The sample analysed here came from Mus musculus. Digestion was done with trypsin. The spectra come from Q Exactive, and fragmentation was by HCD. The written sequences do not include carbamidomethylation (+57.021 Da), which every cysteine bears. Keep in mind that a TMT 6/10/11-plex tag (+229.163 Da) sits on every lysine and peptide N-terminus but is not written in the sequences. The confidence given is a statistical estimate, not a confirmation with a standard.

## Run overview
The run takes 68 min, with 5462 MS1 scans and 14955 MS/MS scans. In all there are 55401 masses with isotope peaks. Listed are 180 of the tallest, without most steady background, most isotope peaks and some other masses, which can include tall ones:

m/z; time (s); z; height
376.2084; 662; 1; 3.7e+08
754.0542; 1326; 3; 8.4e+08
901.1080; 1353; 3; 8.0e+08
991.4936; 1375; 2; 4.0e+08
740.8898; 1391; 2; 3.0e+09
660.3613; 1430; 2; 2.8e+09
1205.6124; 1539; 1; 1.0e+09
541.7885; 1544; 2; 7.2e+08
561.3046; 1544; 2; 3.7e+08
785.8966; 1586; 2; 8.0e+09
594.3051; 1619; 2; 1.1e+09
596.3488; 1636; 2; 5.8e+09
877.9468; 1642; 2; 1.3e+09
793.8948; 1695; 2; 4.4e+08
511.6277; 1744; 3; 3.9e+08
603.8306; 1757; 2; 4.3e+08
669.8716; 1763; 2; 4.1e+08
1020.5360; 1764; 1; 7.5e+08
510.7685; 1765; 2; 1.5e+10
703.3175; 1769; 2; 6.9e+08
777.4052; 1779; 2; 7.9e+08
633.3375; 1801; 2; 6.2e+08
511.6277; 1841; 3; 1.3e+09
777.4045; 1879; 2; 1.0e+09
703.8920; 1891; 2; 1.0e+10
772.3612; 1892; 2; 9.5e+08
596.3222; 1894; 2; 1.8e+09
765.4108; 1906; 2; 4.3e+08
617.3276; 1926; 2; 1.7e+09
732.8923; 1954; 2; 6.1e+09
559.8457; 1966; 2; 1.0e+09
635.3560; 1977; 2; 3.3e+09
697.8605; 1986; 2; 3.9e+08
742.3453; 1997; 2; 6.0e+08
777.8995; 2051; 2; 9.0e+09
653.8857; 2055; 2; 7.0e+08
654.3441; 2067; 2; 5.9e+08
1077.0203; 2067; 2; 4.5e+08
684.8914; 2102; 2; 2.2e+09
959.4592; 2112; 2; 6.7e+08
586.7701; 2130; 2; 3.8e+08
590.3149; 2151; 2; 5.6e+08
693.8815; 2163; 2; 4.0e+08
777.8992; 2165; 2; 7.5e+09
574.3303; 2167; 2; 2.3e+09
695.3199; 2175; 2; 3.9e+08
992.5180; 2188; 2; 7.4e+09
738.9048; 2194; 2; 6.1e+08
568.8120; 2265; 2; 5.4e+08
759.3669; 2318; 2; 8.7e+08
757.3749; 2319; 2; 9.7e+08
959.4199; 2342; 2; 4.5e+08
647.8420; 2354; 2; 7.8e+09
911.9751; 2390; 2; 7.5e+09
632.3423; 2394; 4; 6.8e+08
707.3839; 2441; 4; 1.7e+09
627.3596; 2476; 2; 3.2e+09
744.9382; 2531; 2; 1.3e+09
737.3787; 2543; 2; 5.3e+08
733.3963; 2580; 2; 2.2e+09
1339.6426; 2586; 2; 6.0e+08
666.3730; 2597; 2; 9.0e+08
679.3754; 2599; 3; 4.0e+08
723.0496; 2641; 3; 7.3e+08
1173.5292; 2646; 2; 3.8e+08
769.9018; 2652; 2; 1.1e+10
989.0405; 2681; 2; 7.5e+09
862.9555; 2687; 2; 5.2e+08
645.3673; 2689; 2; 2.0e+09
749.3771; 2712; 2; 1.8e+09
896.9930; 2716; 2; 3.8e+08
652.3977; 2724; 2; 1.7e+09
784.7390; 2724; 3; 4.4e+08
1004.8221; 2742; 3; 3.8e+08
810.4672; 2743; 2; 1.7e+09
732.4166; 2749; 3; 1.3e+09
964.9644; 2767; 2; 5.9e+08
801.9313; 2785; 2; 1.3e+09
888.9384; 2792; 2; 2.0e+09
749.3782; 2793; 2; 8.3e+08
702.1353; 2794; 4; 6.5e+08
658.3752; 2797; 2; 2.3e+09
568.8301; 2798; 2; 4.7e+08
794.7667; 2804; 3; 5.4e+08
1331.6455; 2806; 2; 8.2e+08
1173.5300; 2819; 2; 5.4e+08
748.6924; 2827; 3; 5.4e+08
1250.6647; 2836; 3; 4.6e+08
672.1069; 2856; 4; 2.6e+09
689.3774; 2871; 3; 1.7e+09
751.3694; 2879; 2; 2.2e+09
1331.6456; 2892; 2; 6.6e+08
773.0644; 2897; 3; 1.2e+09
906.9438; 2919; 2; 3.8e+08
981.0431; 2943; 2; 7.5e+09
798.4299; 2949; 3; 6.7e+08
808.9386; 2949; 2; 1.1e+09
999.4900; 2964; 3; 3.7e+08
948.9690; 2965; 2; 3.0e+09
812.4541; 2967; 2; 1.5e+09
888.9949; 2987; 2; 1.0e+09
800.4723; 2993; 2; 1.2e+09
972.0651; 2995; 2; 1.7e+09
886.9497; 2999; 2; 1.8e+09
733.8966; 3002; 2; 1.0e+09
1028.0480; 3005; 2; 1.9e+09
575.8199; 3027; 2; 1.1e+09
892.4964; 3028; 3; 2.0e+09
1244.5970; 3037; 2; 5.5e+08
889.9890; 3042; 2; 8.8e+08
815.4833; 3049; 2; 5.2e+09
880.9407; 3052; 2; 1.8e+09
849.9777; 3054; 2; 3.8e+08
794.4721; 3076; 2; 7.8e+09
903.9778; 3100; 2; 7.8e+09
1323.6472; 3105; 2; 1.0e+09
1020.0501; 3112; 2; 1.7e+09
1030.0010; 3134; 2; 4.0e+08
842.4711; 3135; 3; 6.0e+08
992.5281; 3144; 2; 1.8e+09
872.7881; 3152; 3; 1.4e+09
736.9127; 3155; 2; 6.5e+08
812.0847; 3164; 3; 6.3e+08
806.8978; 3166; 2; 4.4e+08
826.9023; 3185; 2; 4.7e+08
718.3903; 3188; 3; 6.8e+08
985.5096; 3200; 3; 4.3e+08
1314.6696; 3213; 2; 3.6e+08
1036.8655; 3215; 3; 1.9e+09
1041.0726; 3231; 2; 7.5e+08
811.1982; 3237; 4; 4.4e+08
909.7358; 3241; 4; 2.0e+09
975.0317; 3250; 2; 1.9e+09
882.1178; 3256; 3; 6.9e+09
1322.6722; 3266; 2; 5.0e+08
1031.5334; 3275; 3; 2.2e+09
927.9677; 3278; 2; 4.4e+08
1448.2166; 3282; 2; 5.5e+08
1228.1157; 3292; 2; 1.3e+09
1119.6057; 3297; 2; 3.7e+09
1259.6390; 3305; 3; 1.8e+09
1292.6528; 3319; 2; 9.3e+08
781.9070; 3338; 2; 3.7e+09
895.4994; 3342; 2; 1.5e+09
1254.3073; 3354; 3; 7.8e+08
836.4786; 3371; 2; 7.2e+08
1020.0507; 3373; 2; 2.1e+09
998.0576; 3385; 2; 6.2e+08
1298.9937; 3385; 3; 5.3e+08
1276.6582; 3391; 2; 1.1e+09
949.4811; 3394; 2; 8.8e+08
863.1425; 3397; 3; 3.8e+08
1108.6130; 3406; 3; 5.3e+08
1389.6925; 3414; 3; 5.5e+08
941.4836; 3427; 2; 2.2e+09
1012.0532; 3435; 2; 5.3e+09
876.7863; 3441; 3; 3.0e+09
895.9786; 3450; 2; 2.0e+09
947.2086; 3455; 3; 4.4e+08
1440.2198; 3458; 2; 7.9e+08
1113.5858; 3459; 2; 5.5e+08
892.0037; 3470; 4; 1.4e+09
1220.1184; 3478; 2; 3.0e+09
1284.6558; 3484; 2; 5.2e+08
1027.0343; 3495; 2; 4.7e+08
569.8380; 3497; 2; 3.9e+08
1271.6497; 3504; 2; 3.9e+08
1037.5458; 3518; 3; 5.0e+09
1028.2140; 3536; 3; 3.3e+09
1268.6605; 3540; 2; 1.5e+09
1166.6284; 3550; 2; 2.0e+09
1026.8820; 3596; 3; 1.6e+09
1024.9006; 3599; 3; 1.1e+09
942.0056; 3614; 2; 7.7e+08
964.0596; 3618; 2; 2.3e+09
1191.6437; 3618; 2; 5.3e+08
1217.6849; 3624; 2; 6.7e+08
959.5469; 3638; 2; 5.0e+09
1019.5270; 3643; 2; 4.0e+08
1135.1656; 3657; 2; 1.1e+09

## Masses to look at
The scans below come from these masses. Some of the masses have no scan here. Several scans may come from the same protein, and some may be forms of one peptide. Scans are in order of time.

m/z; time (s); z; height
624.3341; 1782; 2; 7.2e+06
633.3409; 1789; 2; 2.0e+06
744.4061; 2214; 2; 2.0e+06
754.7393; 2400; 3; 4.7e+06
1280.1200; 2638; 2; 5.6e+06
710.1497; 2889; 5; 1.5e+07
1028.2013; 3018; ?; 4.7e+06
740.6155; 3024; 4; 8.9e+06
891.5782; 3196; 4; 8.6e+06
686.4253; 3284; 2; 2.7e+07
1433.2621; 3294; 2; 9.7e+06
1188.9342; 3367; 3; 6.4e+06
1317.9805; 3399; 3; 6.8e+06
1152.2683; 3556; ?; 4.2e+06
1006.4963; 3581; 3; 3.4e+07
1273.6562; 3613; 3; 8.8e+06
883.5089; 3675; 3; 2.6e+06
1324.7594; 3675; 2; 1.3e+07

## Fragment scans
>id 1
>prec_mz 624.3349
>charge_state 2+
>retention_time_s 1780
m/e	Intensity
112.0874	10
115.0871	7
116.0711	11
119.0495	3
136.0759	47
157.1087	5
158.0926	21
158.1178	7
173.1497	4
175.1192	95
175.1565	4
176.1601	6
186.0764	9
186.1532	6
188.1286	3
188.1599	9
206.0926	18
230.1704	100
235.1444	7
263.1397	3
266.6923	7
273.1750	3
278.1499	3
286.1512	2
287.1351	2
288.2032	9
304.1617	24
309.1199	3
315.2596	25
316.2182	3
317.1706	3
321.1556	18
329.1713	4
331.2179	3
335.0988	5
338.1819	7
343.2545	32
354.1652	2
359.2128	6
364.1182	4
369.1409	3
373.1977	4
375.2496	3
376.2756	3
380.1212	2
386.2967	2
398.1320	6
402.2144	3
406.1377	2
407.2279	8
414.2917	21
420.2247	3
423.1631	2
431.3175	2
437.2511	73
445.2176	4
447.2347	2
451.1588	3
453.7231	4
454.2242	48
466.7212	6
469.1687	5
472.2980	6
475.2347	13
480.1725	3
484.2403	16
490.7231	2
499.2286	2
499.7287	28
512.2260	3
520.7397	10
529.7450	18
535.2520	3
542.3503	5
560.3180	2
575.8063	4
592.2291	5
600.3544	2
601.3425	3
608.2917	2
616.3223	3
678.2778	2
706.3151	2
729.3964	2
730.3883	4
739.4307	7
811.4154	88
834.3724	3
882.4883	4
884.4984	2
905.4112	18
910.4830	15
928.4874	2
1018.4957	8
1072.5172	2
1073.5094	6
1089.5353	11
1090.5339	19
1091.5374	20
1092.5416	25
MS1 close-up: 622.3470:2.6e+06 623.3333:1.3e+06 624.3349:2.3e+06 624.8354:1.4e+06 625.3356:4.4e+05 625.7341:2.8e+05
Labelled peaks:
112.0874  immonium R-NH3
136.0759  immonium Y
157.1087  y1-H2O
158.0926  y1-NH3
175.1192  y1
230.1704  whole tag
235.1444  internal VY-CO
263.1397  internal VY
315.2596  a1
321.1556  y2-NH3
338.1819  y2
343.2545  b1
369.1409  internal D(-h2o)GDV
386.2967  a2
398.1320  internal QD(-h2o)GD
414.2917  b2
420.2247  y3-NH3
437.2511  y3
535.2520  y4-NH3
542.3503  b3
706.3151  y6
811.4154  b6
834.3724  y7
882.4883  a7
905.4112  y8
910.4830  b7
Top hit: LAQD(-h2o)GDVYR
Estimated probability: 0.75
Runners-up: LAQDGD(-h2o)VYR, 0.15
These differ only in where the modification sits.

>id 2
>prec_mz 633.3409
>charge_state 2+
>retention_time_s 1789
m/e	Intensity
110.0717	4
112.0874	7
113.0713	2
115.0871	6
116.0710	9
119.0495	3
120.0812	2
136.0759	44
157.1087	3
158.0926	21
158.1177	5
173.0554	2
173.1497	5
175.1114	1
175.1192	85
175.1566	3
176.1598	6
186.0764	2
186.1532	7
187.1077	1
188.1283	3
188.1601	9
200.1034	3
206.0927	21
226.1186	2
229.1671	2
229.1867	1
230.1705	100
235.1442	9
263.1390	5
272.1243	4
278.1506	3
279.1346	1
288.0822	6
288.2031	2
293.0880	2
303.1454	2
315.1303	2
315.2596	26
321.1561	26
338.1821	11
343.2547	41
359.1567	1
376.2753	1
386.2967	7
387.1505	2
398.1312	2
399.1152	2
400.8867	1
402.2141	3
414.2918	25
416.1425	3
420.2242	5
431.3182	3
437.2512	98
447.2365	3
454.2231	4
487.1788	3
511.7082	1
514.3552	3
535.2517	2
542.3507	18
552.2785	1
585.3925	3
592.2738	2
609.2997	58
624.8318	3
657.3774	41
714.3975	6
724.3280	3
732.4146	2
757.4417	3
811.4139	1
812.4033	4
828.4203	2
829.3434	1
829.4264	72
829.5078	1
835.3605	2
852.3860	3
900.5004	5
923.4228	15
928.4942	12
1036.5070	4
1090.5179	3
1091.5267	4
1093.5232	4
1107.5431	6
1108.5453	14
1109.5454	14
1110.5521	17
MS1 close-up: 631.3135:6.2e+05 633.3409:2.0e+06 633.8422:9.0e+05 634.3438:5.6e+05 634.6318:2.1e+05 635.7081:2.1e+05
Labelled peaks:
112.0874  immonium R-NH3
136.0759  immonium Y
157.1087  y1-H2O
158.0926  y1-NH3
173.0554  internal DG
175.1192  y1
200.1034  internal AQ
230.1705  whole tag
235.1442  internal VY-CO
263.1390  internal VY
272.1243  internal GDV
288.0822  internal DGD
315.1303  internal AQD
315.2596  a1
321.1561  y2-NH3
338.1821  y2
343.2547  b1
386.2967  a2
387.1505  internal DGDV
414.2918  b2
416.1425  internal QDGD
420.2242  y3-NH3
437.2512  y3
514.3552  a3
535.2517  y4-NH3
542.3507  b3
552.2785  y4
592.2738  y5-NH3
609.2997  y5
624.8318  p-NH3(2+)
657.3774  b4
714.3975  b5
724.3280  y6
811.4139  b6-H2O
812.4033  b6-NH3
829.4264  b6
835.3605  y7-NH3
852.3860  y7
900.5004  a7
923.4228  y8
928.4942  b7
Top hit: LAQDGDVYR
Estimated probability: 0.99

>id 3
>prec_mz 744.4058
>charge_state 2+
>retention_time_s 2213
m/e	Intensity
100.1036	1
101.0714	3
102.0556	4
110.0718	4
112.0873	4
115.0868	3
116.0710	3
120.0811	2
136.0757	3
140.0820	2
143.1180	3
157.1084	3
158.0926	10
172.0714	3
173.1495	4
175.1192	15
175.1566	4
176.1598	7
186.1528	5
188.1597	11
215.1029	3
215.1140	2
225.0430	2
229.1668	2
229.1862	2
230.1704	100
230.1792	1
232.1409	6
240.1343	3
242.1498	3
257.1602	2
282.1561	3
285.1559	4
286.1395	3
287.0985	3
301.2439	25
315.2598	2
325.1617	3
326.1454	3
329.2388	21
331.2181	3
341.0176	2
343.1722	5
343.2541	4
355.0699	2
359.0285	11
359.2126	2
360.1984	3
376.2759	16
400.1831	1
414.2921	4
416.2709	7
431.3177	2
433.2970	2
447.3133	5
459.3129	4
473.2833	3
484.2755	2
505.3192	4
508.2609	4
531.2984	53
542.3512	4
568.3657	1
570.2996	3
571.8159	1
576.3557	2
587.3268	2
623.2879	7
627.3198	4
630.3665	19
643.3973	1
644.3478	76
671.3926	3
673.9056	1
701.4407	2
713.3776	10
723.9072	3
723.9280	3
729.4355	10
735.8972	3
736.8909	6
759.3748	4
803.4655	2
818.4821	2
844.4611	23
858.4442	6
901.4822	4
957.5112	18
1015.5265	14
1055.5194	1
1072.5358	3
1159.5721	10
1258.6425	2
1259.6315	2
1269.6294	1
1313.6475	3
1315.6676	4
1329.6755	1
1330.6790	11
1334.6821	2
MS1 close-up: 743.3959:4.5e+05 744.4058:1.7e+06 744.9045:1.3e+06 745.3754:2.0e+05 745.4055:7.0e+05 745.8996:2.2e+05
Labelled peaks:
101.0714  immonium Q
112.0873  immonium R-NH3
157.1084  y1-H2O
158.0926  y1-NH3
172.0714  internal GN
175.1192  y1
215.1029  internal DV
215.1140  y2-NH3
230.1704  whole tag
232.1409  y2
242.1498  internal IQ
285.1559  internal GNI
287.0985  internal DGN
301.2439  a1
329.2388  b1
343.1722  y3-NH3
360.1984  y3
400.1831  internal DGNI
416.2709  b2
473.2833  y4
531.2984  b3
570.2996  y5-NH3
587.3268  y5
627.3198  y6-NH3
630.3665  b4
644.3478  y6
701.4407  a5
729.4355  b5
735.8972  p-NH3(2+)
759.3748  y7
844.4611  b6
858.4442  y8
901.4822  b7
957.5112  y9
1015.5265  b8
1055.5194  y10-NH3
1072.5358  y10
1159.5721  y11
Top hit: VSDVVDGNIQGR
Estimated probability: 0.99

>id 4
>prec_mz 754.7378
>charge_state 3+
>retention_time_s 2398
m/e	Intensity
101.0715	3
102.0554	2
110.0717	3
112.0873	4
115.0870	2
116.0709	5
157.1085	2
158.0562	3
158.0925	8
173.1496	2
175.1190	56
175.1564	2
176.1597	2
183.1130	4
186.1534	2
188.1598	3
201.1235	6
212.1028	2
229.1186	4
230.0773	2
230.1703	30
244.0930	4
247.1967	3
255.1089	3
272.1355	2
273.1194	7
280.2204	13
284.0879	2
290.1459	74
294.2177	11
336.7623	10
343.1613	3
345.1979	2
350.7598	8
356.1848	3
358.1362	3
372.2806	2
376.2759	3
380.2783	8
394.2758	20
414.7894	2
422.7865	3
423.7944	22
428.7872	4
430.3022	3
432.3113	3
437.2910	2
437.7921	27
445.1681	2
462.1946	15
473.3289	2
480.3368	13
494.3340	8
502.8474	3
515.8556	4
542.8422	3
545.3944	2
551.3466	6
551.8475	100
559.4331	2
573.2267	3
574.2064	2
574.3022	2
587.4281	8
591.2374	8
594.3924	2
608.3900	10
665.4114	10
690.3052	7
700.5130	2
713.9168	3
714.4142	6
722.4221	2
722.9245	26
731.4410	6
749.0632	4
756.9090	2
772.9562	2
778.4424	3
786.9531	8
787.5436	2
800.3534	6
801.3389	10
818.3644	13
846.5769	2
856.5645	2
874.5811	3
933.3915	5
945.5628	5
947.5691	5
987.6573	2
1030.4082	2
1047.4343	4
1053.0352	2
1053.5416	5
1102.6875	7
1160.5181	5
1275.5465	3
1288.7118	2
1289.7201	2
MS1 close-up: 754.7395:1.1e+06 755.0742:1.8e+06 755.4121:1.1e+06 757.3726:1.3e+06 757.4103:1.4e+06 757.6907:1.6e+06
Labelled peaks:
101.0715  immonium Q
102.0554  immonium E
112.0873  immonium R-NH3
157.1085  y1-H2O
158.0925  y1-NH3
175.1190  y1
183.1130  internal LS-H2O
201.1235  internal LS
229.1186  internal ID
230.0773  internal ND
230.1703  whole tag
244.0930  internal DQ
272.1355  y2-H2O
273.1194  y2-NH3
290.1459  y2
294.2177  b1(2+)
343.1613  internal DLN
350.7598  b2(2+)
358.1362  internal NDQ
394.2758  b3(2+)
428.7872  b4-H2O(2+)
437.7921  b4(2+)
445.1681  y4-NH3
462.1946  y4
494.3340  b5(2+)
542.8422  b6-H2O(2+)
551.8475  b6(2+)
559.4331  a1
573.2267  y5-H2O
574.2064  y5-NH3
587.4281  b1
591.2374  y5
608.3900  b7(2+)
665.4114  b8(2+)
690.3052  y6
700.5130  b2
713.9168  b9-H2O(2+)
714.4142  b9-NH3(2+)
722.9245  b9(2+)
749.0632  p-NH3(3+)
778.4424  b10-NH3(2+)
786.9531  b10(2+)
787.5436  b3
800.3534  y7-H2O
801.3389  y7-NH3
818.3644  y7
846.5769  a4
856.5645  b4-H2O
874.5811  b4
933.3915  y8
987.6573  b5
1030.4082  y9-NH3
1047.4343  y9
1102.6875  b6
1160.5181  y10
1275.5465  y11
Top hit: KLSSIDLNDQVEGDDR
Estimated probability: 0.99

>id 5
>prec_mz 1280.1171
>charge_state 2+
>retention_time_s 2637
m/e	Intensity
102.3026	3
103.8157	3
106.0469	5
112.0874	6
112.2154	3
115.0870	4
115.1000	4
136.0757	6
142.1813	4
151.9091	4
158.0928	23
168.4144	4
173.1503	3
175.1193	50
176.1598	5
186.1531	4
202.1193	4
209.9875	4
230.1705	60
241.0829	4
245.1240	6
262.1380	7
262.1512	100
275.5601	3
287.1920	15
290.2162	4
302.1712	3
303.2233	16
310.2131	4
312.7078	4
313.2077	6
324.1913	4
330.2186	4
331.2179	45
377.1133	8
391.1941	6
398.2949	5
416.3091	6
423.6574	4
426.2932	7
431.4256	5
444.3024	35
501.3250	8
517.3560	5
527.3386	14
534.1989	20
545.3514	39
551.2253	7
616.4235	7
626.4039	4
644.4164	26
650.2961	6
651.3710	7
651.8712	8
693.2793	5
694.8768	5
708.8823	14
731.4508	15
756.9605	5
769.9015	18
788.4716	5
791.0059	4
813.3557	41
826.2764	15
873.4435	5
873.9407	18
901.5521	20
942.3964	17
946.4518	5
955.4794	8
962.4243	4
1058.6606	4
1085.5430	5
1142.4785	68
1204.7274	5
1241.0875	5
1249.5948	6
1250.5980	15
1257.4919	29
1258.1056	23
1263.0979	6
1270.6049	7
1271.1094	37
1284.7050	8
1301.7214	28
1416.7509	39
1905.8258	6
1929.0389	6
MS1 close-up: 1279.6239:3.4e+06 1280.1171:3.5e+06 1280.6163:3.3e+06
Labelled peaks:
112.0874  immonium R-NH3
136.0757  immonium Y
158.0928  y1-NH3
175.1193  y1
230.1705  whole tag
245.1240  y2-NH3
262.1512  y2
303.2233  a1
331.2179  b1
377.1133  internal CES
391.1941  y3
416.3091  a2
426.2932  b2-H2O
444.3024  b2
517.3560  a3
527.3386  b3-H2O
534.1989  y4-NH3
545.3514  b3
551.2253  y4
616.4235  a4
626.4039  b4-H2O
644.4164  b4
650.2961  y5
651.3710  b10(2+)
651.8712  b10(2+) isotope
708.8823  b11(2+)
731.4508  b5
788.4716  b6
813.3557  y6
873.4435  b14(2+)
873.9407  b14(2+) isotope
901.5521  b7
942.3964  y7
946.4518  b15-NH3(2+)
1142.4785  y9
1270.6049  p-H2O(2+)
1271.1094  p-NH3(2+)
1284.7050  b10-NH3
1301.7214  b10
1416.7509  b11
Top hit: TLTVSGLREDDAEEYVCESR picked at isotope +1
Estimated probability: 0.99

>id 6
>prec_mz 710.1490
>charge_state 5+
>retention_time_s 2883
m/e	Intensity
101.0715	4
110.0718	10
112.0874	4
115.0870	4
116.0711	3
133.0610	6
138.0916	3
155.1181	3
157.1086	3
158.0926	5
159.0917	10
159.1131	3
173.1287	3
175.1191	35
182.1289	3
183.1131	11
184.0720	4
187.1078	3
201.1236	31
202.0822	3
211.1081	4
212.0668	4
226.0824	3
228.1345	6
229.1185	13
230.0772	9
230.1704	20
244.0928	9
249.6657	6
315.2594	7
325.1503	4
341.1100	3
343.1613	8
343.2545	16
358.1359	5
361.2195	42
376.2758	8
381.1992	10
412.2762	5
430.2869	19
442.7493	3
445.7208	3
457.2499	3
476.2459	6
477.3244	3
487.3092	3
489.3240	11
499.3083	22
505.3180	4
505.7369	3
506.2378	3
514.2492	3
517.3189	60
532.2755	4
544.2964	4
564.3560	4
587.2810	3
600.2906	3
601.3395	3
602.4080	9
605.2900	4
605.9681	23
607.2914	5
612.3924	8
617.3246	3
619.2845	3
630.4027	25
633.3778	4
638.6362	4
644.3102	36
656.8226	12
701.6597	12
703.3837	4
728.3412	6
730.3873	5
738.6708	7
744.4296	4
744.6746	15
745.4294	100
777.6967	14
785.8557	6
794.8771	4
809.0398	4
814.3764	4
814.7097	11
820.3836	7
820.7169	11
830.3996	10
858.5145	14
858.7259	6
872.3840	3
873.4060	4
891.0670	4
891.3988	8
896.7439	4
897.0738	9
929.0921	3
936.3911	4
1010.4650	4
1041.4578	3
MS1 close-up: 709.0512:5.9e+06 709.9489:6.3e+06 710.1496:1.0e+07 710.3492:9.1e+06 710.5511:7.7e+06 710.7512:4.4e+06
Labelled peaks:
101.0715  immonium Q
110.0718  immonium H
112.0874  immonium R-NH3
157.1086  y1-H2O
158.0926  y1-NH3
159.0917  immonium W
159.1131  internal SV-CO
173.1287  internal SI-CO
175.1191  y1
183.1131  internal SI-H2O
187.1078  internal SV
201.1236  internal SI
202.0822  internal ND-CO
228.1345  internal LN
229.1185  internal ID
230.0772  internal ND
230.1704  whole tag
244.0928  internal DQ
315.2594  a1
343.1613  internal DLN
343.2545  b1
358.1359  internal NDQ
361.2195  y3
381.1992  y6(2+)
412.2762  b2-H2O
430.2869  b2
445.7208  y7(2+)
476.2459  y4
489.3240  a3
499.3083  b3-H2O
505.7369  y8-NH3(2+)
506.2378  y8-NH3(2+) isotope
514.2492  y8(2+)
517.3189  b3
587.2810  y5-H2O
602.4080  a4
605.2900  y5
605.9681  y14(3+)
607.2914  y9(2+)
612.3924  b4-H2O
630.4027  b4
644.3102  y15(3+)
656.8226  y10(2+)
701.6597  y17(3+)
744.6746  y18(3+)
745.4294  b5
777.6967  y19(3+)
794.8771  y12(2+)
820.3836  y20(3+)
820.7169  y20(3+) isotope
830.3996  y13(2+)
858.5145  b6
858.7259  y21(3+)
873.4060  y7-NH3
896.7439  y22(3+)
897.0738  y22(3+) isotope
1010.4650  y25(3+)
Top hit: LSSIDLNDQVEGDDRAFEVWHEREDSVR picked at isotope +1
Estimated probability: 0.98

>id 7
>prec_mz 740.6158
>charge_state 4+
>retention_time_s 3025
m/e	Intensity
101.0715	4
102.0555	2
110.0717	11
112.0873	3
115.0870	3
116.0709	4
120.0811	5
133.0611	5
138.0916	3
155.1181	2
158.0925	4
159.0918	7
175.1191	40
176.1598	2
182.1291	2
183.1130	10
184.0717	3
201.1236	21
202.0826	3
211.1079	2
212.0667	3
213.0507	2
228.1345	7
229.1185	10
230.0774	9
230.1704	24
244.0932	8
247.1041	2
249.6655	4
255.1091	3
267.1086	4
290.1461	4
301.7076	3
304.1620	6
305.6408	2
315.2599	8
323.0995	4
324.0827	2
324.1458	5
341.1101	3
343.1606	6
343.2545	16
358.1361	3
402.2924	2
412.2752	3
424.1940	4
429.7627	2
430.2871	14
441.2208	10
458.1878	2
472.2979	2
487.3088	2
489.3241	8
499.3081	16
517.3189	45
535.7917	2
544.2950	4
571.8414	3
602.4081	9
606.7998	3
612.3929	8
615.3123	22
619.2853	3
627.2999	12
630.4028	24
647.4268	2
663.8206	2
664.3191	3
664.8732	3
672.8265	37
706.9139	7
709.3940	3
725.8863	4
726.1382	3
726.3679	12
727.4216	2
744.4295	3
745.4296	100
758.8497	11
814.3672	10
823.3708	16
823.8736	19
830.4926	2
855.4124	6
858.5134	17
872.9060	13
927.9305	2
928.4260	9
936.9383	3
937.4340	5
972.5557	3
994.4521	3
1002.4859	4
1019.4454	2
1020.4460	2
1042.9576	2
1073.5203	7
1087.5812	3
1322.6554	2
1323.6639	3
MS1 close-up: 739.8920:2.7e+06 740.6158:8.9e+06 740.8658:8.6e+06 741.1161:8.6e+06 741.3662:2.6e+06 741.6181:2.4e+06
Labelled peaks:
101.0715  immonium Q
102.0555  immonium E
110.0717  immonium H
112.0873  immonium R-NH3
120.0811  immonium F
158.0925  y1-NH3
159.0918  immonium W
175.1191  y1
183.1130  internal SI-H2O
201.1236  internal SI
202.0826  internal ND-CO
228.1345  internal LN
229.1185  internal ID
230.0774  internal ND
230.1704  whole tag
244.0932  internal DQ
267.1086  internal HE
304.1620  y2
305.6408  y4-NH3(2+)
315.2599  a1
324.1458  internal WH
343.1606  internal DLN
343.2545  b1
358.1361  internal NDQ
402.2924  a2
412.2752  b2-H2O
424.1940  y3-NH3
430.2871  b2
441.2208  y3
458.1878  internal DLND
489.3241  a3
499.3081  b3-H2O
517.3189  b3
602.4081  a4
606.7998  y9-NH3(2+)
612.3929  b4-H2O
615.3123  y9(2+)
627.2999  y4
630.4028  b4
663.8206  y10-H2O(2+)
664.3191  y10-NH3(2+)
672.8265  y10(2+)
726.3679  y5
727.4216  b5-H2O
745.4296  b5
758.8497  y12(2+)
814.3672  y13-H2O(2+)
823.3708  y13(2+)
823.8736  y13(2+) isotope
855.4124  y6
858.5134  b6
872.9060  y14(2+)
927.9305  y15-H2O(2+)
928.4260  y15-NH3(2+)
936.9383  y15(2+)
937.4340  y15(2+) isotope
972.5557  b7
994.4521  y16(2+)
1002.4859  y7
1042.9576  y17-NH3(2+)
1073.5203  y8
1087.5812  b8
Top hit: LSSIDLNDQVEGDDRAFEVWHER
Estimated probability: 0.99

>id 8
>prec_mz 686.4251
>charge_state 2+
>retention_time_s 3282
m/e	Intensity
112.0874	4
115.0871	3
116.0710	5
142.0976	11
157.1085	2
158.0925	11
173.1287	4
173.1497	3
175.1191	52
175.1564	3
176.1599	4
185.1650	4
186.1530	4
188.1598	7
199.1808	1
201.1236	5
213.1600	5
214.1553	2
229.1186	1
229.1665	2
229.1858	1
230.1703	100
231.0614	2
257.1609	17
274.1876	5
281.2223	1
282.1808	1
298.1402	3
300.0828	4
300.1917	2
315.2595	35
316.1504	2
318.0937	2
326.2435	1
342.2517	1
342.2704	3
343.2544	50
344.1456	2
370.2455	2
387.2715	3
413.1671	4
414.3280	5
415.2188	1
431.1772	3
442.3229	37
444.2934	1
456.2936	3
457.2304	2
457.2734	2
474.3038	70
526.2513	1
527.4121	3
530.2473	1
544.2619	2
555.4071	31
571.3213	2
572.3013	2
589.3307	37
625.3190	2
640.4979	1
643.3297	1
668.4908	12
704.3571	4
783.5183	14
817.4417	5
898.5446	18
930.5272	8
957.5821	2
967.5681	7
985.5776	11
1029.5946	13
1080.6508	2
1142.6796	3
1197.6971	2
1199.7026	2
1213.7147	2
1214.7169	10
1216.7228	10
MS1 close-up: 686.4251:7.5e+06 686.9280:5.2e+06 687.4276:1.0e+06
Labelled peaks:
112.0874  immonium R-NH3
157.1085  y1-H2O
158.0925  y1-NH3
173.1287  internal SI-CO
175.1191  y1
185.1650  internal VL-CO
201.1236  internal SI
213.1600  internal VL
229.1186  internal ID
230.1703  whole tag
231.0614  internal DD
257.1609  y2-NH3
274.1876  y2
282.1808  internal SIV-H2O
298.1402  internal DSI-H2O
300.0828  internal DDS-H2O
300.1917  internal SIV
315.2595  a1
316.1504  internal DSI
318.0937  internal DDS
326.2435  internal VLI
343.2544  b1
344.1456  internal IDD
370.2455  y3-NH3
387.2715  y3
414.3280  a2
415.2188  internal DSIV
431.1772  internal IDDS
442.3229  b2
456.2936  y4-H2O
457.2304  internal LIDD
457.2734  y4-NH3
474.3038  y4
527.4121  a3
555.4071  b3
571.3213  y5-H2O
572.3013  y5-NH3
589.3307  y5
640.4979  a4
668.4908  b4
704.3571  y6
783.5183  b5
817.4417  y7
898.5446  b6
930.5272  y8
957.5821  a7
967.5681  b7-H2O
985.5776  b7
1029.5946  y9
1080.6508  b8-H2O
Top hit: IVLIDDSIVR
Estimated probability: 0.99

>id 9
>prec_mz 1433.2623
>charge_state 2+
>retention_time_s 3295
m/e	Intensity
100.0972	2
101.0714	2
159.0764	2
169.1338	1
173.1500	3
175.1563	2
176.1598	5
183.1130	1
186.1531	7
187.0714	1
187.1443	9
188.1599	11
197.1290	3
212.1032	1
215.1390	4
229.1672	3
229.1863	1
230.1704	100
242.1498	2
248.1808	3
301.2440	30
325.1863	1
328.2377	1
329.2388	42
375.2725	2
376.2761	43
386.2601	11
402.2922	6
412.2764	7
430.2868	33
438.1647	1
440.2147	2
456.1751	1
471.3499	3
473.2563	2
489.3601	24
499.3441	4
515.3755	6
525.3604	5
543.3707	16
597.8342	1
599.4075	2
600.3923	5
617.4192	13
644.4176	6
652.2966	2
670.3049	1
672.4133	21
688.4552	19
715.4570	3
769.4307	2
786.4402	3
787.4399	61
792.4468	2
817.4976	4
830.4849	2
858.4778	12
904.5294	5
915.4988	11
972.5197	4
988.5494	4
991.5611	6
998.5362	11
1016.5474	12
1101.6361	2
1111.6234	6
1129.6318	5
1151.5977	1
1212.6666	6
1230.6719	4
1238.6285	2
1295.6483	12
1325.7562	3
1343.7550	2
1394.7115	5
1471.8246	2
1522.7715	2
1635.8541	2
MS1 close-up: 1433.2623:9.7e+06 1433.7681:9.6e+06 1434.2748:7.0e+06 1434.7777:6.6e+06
Labelled peaks:
101.0714  immonium Q
159.0764  internal GT
187.0714  internal DA
187.1443  internal TL-CO
197.1290  internal TL-H2O
215.1390  internal TL
230.1704  whole tag
242.1498  internal LQ
301.2440  a1
329.2388  b1
376.2761  y1
402.2922  a2
412.2764  b2-H2O
430.2868  b2
471.3499  y2-H2O
489.3601  y2
515.3755  a3
525.3604  b3-H2O
543.3707  b3
599.4075  y3-H2O
600.3923  y3-NH3
617.4192  y3
644.4176  a4
672.4133  b4
688.4552  y4
769.4307  b5-H2O
787.4399  b5
817.4976  y5
830.4849  a6
858.4778  b6
904.5294  y6
915.4988  b7
988.5494  a8
991.5611  y7
998.5362  b8-H2O
1016.5474  b8
1101.6361  a9
1111.6234  b9-H2O
1129.6318  b9
1151.5977  y8
1212.6666  b10-H2O
1230.6719  b10
1238.6285  y9
1295.6483  y10
1325.7562  b11-H2O
1343.7550  b11
1394.7115  y11
1471.8246  b12
1522.7715  y12
1635.8541  y13
Top hit: VTLEDAGTITLQVGSCSSEAQLK
Estimated probability: 0.90

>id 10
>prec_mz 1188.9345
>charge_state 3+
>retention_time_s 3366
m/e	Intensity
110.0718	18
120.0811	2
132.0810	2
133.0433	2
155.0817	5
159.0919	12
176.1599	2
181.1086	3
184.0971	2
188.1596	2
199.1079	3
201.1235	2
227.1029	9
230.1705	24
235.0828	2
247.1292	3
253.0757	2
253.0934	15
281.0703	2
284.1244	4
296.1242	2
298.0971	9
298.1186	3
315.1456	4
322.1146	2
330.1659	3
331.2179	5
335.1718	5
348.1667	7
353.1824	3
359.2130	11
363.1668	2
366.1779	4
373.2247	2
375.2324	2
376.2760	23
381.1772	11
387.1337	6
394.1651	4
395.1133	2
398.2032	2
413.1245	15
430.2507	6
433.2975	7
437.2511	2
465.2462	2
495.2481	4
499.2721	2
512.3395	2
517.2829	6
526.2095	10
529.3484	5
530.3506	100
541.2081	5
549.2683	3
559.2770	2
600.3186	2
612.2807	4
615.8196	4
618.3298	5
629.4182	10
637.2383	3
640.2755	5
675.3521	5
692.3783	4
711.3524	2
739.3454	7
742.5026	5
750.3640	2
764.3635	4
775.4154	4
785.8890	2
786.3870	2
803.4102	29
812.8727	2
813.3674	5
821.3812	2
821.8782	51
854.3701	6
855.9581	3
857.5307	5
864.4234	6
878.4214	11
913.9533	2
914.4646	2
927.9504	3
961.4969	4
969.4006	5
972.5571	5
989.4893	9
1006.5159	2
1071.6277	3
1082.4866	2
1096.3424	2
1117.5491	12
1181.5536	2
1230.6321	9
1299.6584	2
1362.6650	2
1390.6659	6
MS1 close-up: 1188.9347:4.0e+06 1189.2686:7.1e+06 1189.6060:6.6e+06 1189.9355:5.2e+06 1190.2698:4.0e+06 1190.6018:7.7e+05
Labelled peaks:
110.0718  immonium H
133.0433  immonium C(cam)
155.0817  internal PG
159.0919  immonium W
199.1079  internal PE-CO
227.1029  internal PE
230.1705  whole tag
253.0934  internal HD
284.1244  internal GPE
298.0971  internal CH
315.1456  internal QW
331.2179  a1
359.2130  b1
366.1779  internal HDL
376.2760  y1
381.1772  internal PGPE
387.1337  internal PEC
413.1245  internal CHD
430.2507  b2
433.2975  y2
465.2462  internal HDLV
499.2721  b3-H2O
512.3395  y3-H2O
517.2829  b3
526.2095  internal LCHD
530.3506  y3
541.2081  internal PGPEC
600.3186  b4-H2O
618.3298  b4
629.4182  y4
640.2755  internal PGPECV
675.3521  b5
742.5026  y5
764.3635  b11(2+)
775.4154  a6
786.3870  b6-NH3
803.4102  b6
812.8727  b12-H2O(2+)
813.3674  b12-NH3(2+)
821.8782  b12(2+)
855.9581  y14(2+)
857.5307  y6
878.4214  b13(2+)
927.9504  b14(2+)
961.4969  a7
972.5571  y7
989.4893  b7
1071.6277  y8
1117.5491  b8
1230.6321  b9
1362.6650  a10
1390.6659  b10
Top hit: EASTGQWQLCHDLVPGPECVVDDLVPGK
Estimated probability: 0.99

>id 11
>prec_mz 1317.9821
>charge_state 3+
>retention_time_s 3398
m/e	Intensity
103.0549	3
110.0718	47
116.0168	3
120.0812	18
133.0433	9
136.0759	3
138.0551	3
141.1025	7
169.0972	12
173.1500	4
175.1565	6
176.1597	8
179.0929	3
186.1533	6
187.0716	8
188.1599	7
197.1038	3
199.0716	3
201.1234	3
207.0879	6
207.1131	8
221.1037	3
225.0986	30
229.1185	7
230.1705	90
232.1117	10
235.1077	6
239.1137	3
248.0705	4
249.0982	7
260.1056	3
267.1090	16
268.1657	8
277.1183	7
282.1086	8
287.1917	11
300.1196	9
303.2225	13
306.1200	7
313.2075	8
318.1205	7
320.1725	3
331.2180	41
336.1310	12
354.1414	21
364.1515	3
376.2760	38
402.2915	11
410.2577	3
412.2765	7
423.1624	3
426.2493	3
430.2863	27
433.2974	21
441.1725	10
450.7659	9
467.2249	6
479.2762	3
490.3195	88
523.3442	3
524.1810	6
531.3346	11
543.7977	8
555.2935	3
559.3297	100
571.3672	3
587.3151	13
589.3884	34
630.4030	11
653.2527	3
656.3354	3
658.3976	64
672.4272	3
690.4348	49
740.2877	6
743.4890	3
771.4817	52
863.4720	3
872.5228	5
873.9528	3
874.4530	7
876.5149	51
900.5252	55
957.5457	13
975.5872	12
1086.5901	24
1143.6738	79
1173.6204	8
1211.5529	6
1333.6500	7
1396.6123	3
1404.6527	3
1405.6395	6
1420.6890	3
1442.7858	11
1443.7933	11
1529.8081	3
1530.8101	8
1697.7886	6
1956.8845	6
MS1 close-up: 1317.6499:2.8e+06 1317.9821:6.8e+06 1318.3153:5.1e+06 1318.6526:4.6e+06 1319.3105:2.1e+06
Labelled peaks:
110.0718  immonium H
120.0812  immonium F
133.0433  immonium C(cam)
141.1025  internal PA-CO
169.0972  internal PA
187.0716  internal EG
197.1038  internal SH-CO
201.1234  internal LS
207.0879  internal SH-H2O
207.1131  internal SF-CO
225.0986  internal SH
229.1185  internal VE
230.1705  whole tag
232.1117  internal CV-CO
235.1077  internal SF
239.1137  internal HE-CO
248.0705  internal SC
249.0982  internal HE-H2O
260.1056  internal CV
267.1090  internal HE
268.1657  internal PAV
277.1183  internal FE
282.1086  internal PSD-H2O
300.1196  internal PSD
303.2225  a1
331.2180  b1
336.1310  internal SHE-H2O
354.1414  internal SHE
364.1515  internal SFE
376.2760  y1
402.2915  a2
412.2765  b2-H2O
430.2863  b2
433.2974  y2
441.1725  internal SHES
467.2249  internal LSHE
490.3195  y3
524.1810  internal CSFE
531.3346  a3
555.2935  internal PAVWT
559.3297  b3
589.3884  y4
630.4030  a4
658.3976  b4
672.4272  y5-H2O
690.4348  y5
743.4890  a5
771.4817  b5
876.5149  y6
900.5252  b6
957.5457  b7
975.5872  y7
1086.5901  b8
1143.6738  y9
1173.6204  b9
1211.5529  b19(2+)
1333.6500  b10
1420.6890  b11
1442.7858  y12
1443.7933  y12 isotope
1529.8081  y13
1530.8101  y13 isotope
Top hit: TVEVLEGESCSFECVLSHESPSDPAVWTVGGK picked at isotope +1
Estimated probability: 0.99

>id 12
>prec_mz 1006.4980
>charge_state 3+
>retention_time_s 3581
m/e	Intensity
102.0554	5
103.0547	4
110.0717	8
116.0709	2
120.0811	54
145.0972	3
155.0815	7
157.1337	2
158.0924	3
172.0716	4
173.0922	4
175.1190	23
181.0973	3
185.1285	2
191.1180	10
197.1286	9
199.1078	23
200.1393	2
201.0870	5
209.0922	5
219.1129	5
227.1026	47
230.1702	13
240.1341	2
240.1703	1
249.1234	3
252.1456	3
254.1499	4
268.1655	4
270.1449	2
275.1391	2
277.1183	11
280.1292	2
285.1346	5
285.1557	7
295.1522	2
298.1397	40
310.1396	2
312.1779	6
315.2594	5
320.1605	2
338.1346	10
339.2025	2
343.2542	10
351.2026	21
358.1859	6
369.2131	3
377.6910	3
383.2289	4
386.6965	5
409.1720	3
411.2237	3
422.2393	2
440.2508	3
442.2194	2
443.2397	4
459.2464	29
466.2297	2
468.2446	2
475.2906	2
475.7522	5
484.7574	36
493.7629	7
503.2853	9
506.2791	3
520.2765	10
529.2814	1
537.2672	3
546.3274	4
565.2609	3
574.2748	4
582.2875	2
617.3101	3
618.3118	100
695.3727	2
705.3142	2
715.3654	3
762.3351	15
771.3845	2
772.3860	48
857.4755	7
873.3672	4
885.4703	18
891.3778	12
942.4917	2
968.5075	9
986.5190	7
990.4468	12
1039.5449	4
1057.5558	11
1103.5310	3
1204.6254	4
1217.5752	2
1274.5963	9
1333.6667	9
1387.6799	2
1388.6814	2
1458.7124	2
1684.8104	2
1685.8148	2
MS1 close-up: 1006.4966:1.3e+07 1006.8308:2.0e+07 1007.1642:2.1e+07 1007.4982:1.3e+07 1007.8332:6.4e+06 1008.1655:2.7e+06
Labelled peaks:
102.0554  immonium E
110.0717  immonium H
120.0811  immonium F
145.0972  internal TA-CO
155.0815  internal PG
157.1337  internal AL-CO
158.0924  y1-NH3
172.0716  internal GN
173.0922  internal TA
175.1190  y1
185.1285  internal AL
191.1180  internal AF-CO
199.1078  internal EP-CO
201.0870  internal EA
209.0922  internal EP-H2O
219.1129  internal AF
227.1026  internal EP
230.1702  whole tag
249.1234  internal FE-CO
268.1655  internal PGL
277.1183  internal FE
280.1292  internal PEA-H2O
285.1346  internal FH
285.1557  internal LGN
295.1522  y2-NH3
298.1397  internal PEA
312.1779  y2
315.2594  a1
320.1605  internal TAF
343.2542  b1
369.2131  internal PGLT
411.2237  internal PEAL
440.2508  internal PGLTA
442.2194  y3-NH3
459.2464  y3
468.2446  internal PEALG
475.2906  a2
503.2853  b2
574.2748  y4
582.2875  internal PEALGN
618.3118  b3
705.3142  y5
715.3654  b4
762.3351  y6
772.3860  b5
857.4755  a6
873.3672  y7-H2O
885.4703  b6
891.3778  y7
968.5075  b7-H2O
986.5190  b7
990.4468  y8
1039.5449  b8-H2O
1057.5558  b8
1103.5310  y9
1204.6254  b9
1217.5752  y10
1274.5963  y11
1333.6667  b10
1387.6799  y12
1388.6814  y12 isotope
1458.7124  y13
1684.8104  y15
1685.8148  y15 isotope
Top hit: ICDPGLTAFEPEALGNLVEGMDFHR
Estimated probability: 0.99

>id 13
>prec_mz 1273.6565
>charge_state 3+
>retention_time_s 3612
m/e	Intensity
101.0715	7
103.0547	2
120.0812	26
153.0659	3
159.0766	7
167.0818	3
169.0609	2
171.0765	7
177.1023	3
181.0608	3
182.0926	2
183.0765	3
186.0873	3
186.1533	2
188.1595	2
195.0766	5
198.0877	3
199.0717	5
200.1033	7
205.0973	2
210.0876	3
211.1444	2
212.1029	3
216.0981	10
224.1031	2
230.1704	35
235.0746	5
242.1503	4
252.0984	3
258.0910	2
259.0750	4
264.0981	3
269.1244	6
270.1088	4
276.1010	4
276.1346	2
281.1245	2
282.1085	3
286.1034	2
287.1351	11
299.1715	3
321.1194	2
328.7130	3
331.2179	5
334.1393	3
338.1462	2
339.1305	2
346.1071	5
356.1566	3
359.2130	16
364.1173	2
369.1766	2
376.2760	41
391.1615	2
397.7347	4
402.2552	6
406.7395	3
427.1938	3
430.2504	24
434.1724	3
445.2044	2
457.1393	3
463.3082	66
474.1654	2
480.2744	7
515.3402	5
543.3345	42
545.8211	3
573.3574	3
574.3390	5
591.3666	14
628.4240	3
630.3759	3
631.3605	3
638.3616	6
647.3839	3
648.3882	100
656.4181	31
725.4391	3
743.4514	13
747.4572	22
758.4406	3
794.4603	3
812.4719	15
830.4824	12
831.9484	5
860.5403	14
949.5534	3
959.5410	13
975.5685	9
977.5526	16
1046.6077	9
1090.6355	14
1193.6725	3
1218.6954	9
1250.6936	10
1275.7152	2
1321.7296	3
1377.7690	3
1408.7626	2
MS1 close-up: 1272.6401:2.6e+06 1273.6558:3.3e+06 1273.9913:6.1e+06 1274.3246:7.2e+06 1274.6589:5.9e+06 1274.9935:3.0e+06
Labelled peaks:
101.0715  immonium Q
120.0812  immonium F
159.0766  internal GT
177.1023  internal GF-CO
186.0873  internal QG
198.0877  internal SQ-H2O
200.1033  internal QA
205.0973  internal GF
216.0981  internal SQ
230.1704  whole tag
235.0746  internal M(ox)S
242.1503  internal LQ
269.1244  internal QGT-H2O
276.1010  internal QM(ox)
276.1346  internal AGF
287.1351  internal QGT
299.1715  internal LQG
331.2179  a1
334.1393  internal FAD
346.1071  internal M(ox)SE-H2O
359.2130  b1
364.1173  internal M(ox)SE
376.2760  y1
391.1615  internal GFAD
402.2552  a2
430.2504  b2
434.1724  internal SAQM(ox)
463.3082  y2
515.3402  a3
543.3345  b3
573.3574  y3-H2O
574.3390  y3-NH3
591.3666  y3
628.4240  a4
630.3759  y4-H2O
631.3605  y4-NH3
648.3882  y4
656.4181  b4
725.4391  b5-H2O
743.4514  b5
747.4572  y5
812.4719  b6-H2O
830.4824  b6
860.5403  y6
949.5534  a7
959.5410  b7-H2O
975.5685  y7
977.5526  b7
1046.6077  y8
1090.6355  b8
1193.6725  y9
1218.6954  b9
1250.6936  y10
1275.7152  b10
1321.7296  y11
1408.7626  y12
Top hit: EALISSFLQGTSQAVSAQM(ox)SESAGFADLVGQSK
Estimated probability: 0.99

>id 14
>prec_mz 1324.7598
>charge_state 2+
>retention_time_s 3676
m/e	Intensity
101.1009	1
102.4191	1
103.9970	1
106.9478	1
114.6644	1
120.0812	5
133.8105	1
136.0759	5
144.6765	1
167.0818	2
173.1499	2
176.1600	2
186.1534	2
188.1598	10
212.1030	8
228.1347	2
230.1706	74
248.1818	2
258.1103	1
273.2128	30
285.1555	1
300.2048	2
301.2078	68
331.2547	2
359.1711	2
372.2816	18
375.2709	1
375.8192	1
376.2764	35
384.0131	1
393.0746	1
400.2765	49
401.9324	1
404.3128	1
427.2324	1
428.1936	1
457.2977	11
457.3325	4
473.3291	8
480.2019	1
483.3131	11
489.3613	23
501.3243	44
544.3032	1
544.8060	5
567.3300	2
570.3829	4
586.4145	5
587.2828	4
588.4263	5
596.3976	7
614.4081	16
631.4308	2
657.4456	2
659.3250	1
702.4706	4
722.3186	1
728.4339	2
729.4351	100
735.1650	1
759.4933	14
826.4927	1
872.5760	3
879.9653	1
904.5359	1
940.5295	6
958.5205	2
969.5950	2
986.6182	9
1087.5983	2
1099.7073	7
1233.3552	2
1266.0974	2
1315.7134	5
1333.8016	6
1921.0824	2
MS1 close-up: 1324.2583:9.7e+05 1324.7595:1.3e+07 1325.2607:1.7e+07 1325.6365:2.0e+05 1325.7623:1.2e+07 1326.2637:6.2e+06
Labelled peaks:
120.0812  immonium F
136.0759  immonium Y
212.1030  internal PN
228.1347  internal IN
230.1706  whole tag
273.2128  a1
285.1555  internal NLG
301.2078  b1
359.1711  internal PNF
372.2816  a2
376.2764  y1
400.2765  b2
473.3291  a3
483.3131  b3-H2O
489.3613  y2
501.3243  b3
586.4145  a4
587.2828  internal PNFLD
588.4263  y3
596.3976  b4-H2O
614.4081  b4
702.4706  y4
729.4351  b5
759.4933  y5
826.4927  b6
872.5760  y6
940.5295  b7
969.5950  y7-NH3
986.6182  y7
1087.5983  b8
1099.7073  y8
1315.7134  b10
1333.8016  y10
Top hit: AVTLDPNFLDAYINLGNVLK
Estimated probability: 0.99

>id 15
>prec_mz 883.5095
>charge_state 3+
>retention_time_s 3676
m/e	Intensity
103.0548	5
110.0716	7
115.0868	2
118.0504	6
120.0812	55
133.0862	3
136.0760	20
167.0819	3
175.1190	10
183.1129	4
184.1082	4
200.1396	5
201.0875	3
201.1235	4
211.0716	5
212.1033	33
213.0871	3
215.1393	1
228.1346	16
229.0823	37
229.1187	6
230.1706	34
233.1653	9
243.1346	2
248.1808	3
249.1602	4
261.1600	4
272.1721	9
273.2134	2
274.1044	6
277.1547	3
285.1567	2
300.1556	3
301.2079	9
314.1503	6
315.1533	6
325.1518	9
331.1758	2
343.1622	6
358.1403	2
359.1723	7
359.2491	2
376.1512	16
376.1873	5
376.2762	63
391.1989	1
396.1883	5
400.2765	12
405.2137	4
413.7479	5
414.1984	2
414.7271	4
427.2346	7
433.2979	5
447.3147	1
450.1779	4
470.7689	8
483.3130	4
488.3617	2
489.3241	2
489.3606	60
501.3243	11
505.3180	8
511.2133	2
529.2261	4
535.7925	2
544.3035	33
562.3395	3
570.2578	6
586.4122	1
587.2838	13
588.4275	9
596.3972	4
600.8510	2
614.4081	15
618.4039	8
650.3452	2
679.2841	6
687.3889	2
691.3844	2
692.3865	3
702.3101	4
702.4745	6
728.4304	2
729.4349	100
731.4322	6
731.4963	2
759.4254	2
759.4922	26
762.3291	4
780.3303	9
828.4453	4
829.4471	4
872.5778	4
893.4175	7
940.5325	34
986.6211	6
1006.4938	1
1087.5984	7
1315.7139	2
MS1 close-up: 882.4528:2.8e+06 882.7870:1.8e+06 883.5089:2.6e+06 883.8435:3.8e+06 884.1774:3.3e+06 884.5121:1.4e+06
Same neutral mass as scan 14, in a different charge state and at about the same time. Shared peaks include that scan's b10, y1, y2, y3, y4, y5, y6 and y7.
Labelled peaks:
120.0812  immonium F
136.0760  immonium Y
183.1129  internal VT-H2O
184.1082  internal PN-CO
200.1396  internal IN-CO
201.1235  internal VT
212.1033  internal PN
213.0871  internal DP
215.1393  internal TL
228.1346  internal IN
229.1187  internal LD
230.1706  whole tag
233.1653  internal FL-CO
249.1602  internal YI-CO
261.1600  internal FL
273.2134  a1
277.1547  internal YI
285.1567  internal NLG
300.1556  internal LDA
301.2079  b1
359.1723  internal PNF
359.2491  y1-NH3
376.1873  internal FLD
376.2762  y1
391.1989  internal YIN
400.2765  b2
483.3130  b3-H2O
489.3606  y2
501.3243  b3
586.4122  a4
587.2838  internal PNFLD
588.4275  y3
596.3972  b4-H2O
614.4081  b4
702.4745  y4
729.4349  b5
759.4922  y5
872.5778  y6
940.5325  b7
986.6211  y7
1087.5984  b8
1315.7139  b10
Top hit: AVTLDPNFLDAYINLGNVLK
Estimated probability: 0.99

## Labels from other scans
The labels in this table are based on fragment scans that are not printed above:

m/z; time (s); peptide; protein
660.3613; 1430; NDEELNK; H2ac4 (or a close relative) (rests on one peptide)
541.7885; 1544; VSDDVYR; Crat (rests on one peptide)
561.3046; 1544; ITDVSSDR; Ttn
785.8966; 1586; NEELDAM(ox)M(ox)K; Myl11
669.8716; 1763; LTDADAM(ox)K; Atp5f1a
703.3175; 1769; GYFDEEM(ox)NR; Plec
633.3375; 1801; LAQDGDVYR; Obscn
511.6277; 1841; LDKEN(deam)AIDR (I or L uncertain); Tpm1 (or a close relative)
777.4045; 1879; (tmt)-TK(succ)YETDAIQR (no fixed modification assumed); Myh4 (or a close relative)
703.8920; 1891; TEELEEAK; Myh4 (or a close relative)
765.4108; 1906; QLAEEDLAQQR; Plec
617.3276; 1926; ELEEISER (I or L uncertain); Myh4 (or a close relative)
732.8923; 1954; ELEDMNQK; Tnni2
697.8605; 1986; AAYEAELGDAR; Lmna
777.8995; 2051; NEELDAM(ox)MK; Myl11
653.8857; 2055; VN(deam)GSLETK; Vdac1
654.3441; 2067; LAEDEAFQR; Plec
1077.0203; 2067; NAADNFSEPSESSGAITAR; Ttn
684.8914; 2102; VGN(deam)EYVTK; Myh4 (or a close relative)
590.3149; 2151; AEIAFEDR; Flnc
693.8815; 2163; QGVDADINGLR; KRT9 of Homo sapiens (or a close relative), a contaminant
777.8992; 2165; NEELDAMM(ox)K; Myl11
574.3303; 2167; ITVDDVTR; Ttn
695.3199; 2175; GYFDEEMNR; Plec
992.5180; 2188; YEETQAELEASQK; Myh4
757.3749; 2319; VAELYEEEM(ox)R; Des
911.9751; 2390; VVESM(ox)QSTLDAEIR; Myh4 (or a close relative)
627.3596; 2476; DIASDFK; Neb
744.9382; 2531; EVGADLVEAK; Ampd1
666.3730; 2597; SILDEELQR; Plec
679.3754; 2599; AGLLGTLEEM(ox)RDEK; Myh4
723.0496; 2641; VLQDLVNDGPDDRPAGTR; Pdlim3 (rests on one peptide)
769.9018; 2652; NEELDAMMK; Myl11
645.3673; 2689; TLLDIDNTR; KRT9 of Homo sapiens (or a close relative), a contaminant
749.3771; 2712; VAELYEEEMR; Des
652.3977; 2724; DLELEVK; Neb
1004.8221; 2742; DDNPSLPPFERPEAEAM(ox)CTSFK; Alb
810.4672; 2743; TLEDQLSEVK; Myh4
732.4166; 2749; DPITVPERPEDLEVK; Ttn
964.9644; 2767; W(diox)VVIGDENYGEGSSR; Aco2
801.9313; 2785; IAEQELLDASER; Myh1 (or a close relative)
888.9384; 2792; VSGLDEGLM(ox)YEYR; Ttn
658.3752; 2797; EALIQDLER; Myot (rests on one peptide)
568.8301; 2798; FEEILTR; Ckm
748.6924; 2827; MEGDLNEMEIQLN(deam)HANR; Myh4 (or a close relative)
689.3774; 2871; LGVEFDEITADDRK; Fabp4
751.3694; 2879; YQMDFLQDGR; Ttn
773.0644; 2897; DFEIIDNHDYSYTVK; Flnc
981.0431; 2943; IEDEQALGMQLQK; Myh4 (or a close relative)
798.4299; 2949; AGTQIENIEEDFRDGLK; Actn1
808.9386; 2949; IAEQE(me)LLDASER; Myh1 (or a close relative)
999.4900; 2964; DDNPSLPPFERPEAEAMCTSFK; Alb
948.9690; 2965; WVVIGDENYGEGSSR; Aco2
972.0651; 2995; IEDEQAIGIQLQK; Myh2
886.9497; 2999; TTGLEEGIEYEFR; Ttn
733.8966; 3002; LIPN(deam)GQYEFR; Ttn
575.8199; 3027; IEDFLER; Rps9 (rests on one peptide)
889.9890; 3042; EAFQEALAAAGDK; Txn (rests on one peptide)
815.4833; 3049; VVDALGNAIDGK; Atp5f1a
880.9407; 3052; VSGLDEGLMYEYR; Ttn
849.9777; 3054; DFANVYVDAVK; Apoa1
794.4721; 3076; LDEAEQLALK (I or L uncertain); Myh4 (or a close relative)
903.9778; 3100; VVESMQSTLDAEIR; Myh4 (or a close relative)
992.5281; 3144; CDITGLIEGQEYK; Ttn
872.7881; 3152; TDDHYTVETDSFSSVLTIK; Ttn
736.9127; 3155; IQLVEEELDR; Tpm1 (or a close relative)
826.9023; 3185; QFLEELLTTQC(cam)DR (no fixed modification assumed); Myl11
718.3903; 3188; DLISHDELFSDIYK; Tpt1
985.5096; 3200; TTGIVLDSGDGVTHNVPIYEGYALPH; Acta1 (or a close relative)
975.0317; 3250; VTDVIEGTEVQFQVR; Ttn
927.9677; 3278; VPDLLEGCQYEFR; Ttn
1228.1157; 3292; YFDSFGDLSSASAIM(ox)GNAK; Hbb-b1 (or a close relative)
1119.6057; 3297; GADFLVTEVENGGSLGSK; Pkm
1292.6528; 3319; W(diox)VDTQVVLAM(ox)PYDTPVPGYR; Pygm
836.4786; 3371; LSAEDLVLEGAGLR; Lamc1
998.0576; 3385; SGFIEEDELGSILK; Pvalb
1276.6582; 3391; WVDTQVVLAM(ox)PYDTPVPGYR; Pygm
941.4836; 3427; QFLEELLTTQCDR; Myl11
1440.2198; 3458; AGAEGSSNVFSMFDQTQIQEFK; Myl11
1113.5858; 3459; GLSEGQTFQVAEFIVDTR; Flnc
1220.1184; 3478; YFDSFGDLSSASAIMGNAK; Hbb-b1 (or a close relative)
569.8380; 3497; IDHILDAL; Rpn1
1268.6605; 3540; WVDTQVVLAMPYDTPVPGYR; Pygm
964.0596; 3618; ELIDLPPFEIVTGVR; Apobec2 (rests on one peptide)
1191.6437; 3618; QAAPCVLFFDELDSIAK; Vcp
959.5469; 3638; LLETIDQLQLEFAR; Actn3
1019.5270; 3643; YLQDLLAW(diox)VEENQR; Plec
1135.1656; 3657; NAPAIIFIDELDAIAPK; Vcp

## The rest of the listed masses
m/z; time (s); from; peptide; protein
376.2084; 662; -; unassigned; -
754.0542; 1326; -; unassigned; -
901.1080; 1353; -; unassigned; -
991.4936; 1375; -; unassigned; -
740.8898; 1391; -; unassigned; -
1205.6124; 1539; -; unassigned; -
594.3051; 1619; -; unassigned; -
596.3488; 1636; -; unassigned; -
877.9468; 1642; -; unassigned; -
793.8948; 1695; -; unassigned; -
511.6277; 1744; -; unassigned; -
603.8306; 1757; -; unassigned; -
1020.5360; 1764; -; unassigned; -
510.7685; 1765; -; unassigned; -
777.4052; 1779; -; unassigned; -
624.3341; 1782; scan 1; LAQD(-h2o)GDVYR (site uncertain); Obscn
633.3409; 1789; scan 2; LAQDGDVYR; Obscn
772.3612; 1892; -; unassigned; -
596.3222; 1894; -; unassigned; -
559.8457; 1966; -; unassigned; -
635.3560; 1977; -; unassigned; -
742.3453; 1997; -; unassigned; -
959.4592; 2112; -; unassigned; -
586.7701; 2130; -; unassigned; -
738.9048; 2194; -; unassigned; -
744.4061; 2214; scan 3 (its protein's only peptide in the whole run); VSDVVDGNIQGR; Gsdmd (rests on one peptide)
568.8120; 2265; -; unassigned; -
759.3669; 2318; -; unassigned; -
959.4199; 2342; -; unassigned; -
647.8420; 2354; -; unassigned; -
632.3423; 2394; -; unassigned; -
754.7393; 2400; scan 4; KLSSIDLNDQVEGDDR; Obscn
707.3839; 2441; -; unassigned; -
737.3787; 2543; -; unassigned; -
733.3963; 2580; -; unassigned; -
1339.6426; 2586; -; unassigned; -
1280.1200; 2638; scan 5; TLTVSGLREDDAEEYVCESR picked at isotope +1; Obscn
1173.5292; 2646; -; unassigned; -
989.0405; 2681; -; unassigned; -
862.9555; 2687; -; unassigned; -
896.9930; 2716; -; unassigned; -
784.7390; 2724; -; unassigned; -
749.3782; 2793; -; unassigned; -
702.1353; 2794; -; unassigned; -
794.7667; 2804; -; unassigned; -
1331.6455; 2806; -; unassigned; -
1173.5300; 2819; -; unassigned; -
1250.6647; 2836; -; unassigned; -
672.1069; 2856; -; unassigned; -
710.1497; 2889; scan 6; LSSIDLNDQVEGDDRAFEVWHEREDSVR picked at isotope +1; Obscn
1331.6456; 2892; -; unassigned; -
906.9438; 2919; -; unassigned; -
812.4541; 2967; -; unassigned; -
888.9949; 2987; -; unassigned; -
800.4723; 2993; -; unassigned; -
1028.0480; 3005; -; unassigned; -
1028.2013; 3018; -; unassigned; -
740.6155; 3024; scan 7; LSSIDLNDQVEGDDRAFEVWHER; Obscn
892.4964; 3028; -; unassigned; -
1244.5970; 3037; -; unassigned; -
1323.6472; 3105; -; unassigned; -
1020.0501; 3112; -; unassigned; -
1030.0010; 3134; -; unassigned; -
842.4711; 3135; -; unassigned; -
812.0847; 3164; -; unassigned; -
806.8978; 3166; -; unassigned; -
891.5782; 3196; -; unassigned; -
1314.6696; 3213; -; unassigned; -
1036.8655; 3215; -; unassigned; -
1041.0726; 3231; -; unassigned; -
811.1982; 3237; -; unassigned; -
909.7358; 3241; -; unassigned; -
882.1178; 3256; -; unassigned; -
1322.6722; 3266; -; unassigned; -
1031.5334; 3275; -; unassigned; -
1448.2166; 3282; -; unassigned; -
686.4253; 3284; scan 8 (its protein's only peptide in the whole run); IVLIDDSIVR; Ppat (rests on one peptide)
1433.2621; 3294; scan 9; VTLEDAGTITLQVGSCSSEAQLK; Obscn
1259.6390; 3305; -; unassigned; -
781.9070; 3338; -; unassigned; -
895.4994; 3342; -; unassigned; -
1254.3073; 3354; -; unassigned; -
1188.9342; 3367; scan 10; EASTGQWQLCHDLVPGPECVVDDLVPGK; Obscn
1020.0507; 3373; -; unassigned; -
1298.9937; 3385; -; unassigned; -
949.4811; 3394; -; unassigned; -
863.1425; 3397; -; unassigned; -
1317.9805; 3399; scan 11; TVEVLEGESCSFECVLSHESPSDPAVWTVGGK picked at isotope +1; Obscn
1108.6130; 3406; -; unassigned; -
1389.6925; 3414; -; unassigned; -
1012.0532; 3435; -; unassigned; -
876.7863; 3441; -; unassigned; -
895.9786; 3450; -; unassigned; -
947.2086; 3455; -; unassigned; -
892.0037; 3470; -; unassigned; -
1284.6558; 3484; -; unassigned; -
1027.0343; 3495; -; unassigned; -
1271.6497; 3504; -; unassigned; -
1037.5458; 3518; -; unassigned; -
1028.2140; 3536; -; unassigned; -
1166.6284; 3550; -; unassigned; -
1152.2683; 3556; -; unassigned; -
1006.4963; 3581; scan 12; ICDPGLTAFEPEALGNLVEGMDFHR; Camk2d
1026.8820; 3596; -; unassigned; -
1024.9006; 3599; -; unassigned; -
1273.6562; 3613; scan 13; EALISSFLQGTSQAVSAQM(ox)SESAGFADLVGQSK; Obscn
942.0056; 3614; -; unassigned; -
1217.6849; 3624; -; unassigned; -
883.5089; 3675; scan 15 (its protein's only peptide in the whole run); AVTLDPNFLDAYINLGNVLK; Ogt (rests on one peptide)
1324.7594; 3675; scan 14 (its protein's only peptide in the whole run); AVTLDPNFLDAYINLGNVLK; Ogt (rests on one peptide)

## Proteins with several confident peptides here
- Scans 1, 2, 4, 5, 6, 7, 9, 10, 11 and 13: 9 peptides of Obscurin (Obscn, A2AAJ9). These scans cover residues 57-65, 2297-2316, 3176-3207, 5259-5281, 5509-5536, 6429-6461 and 6901-6929 of its 8886 residues.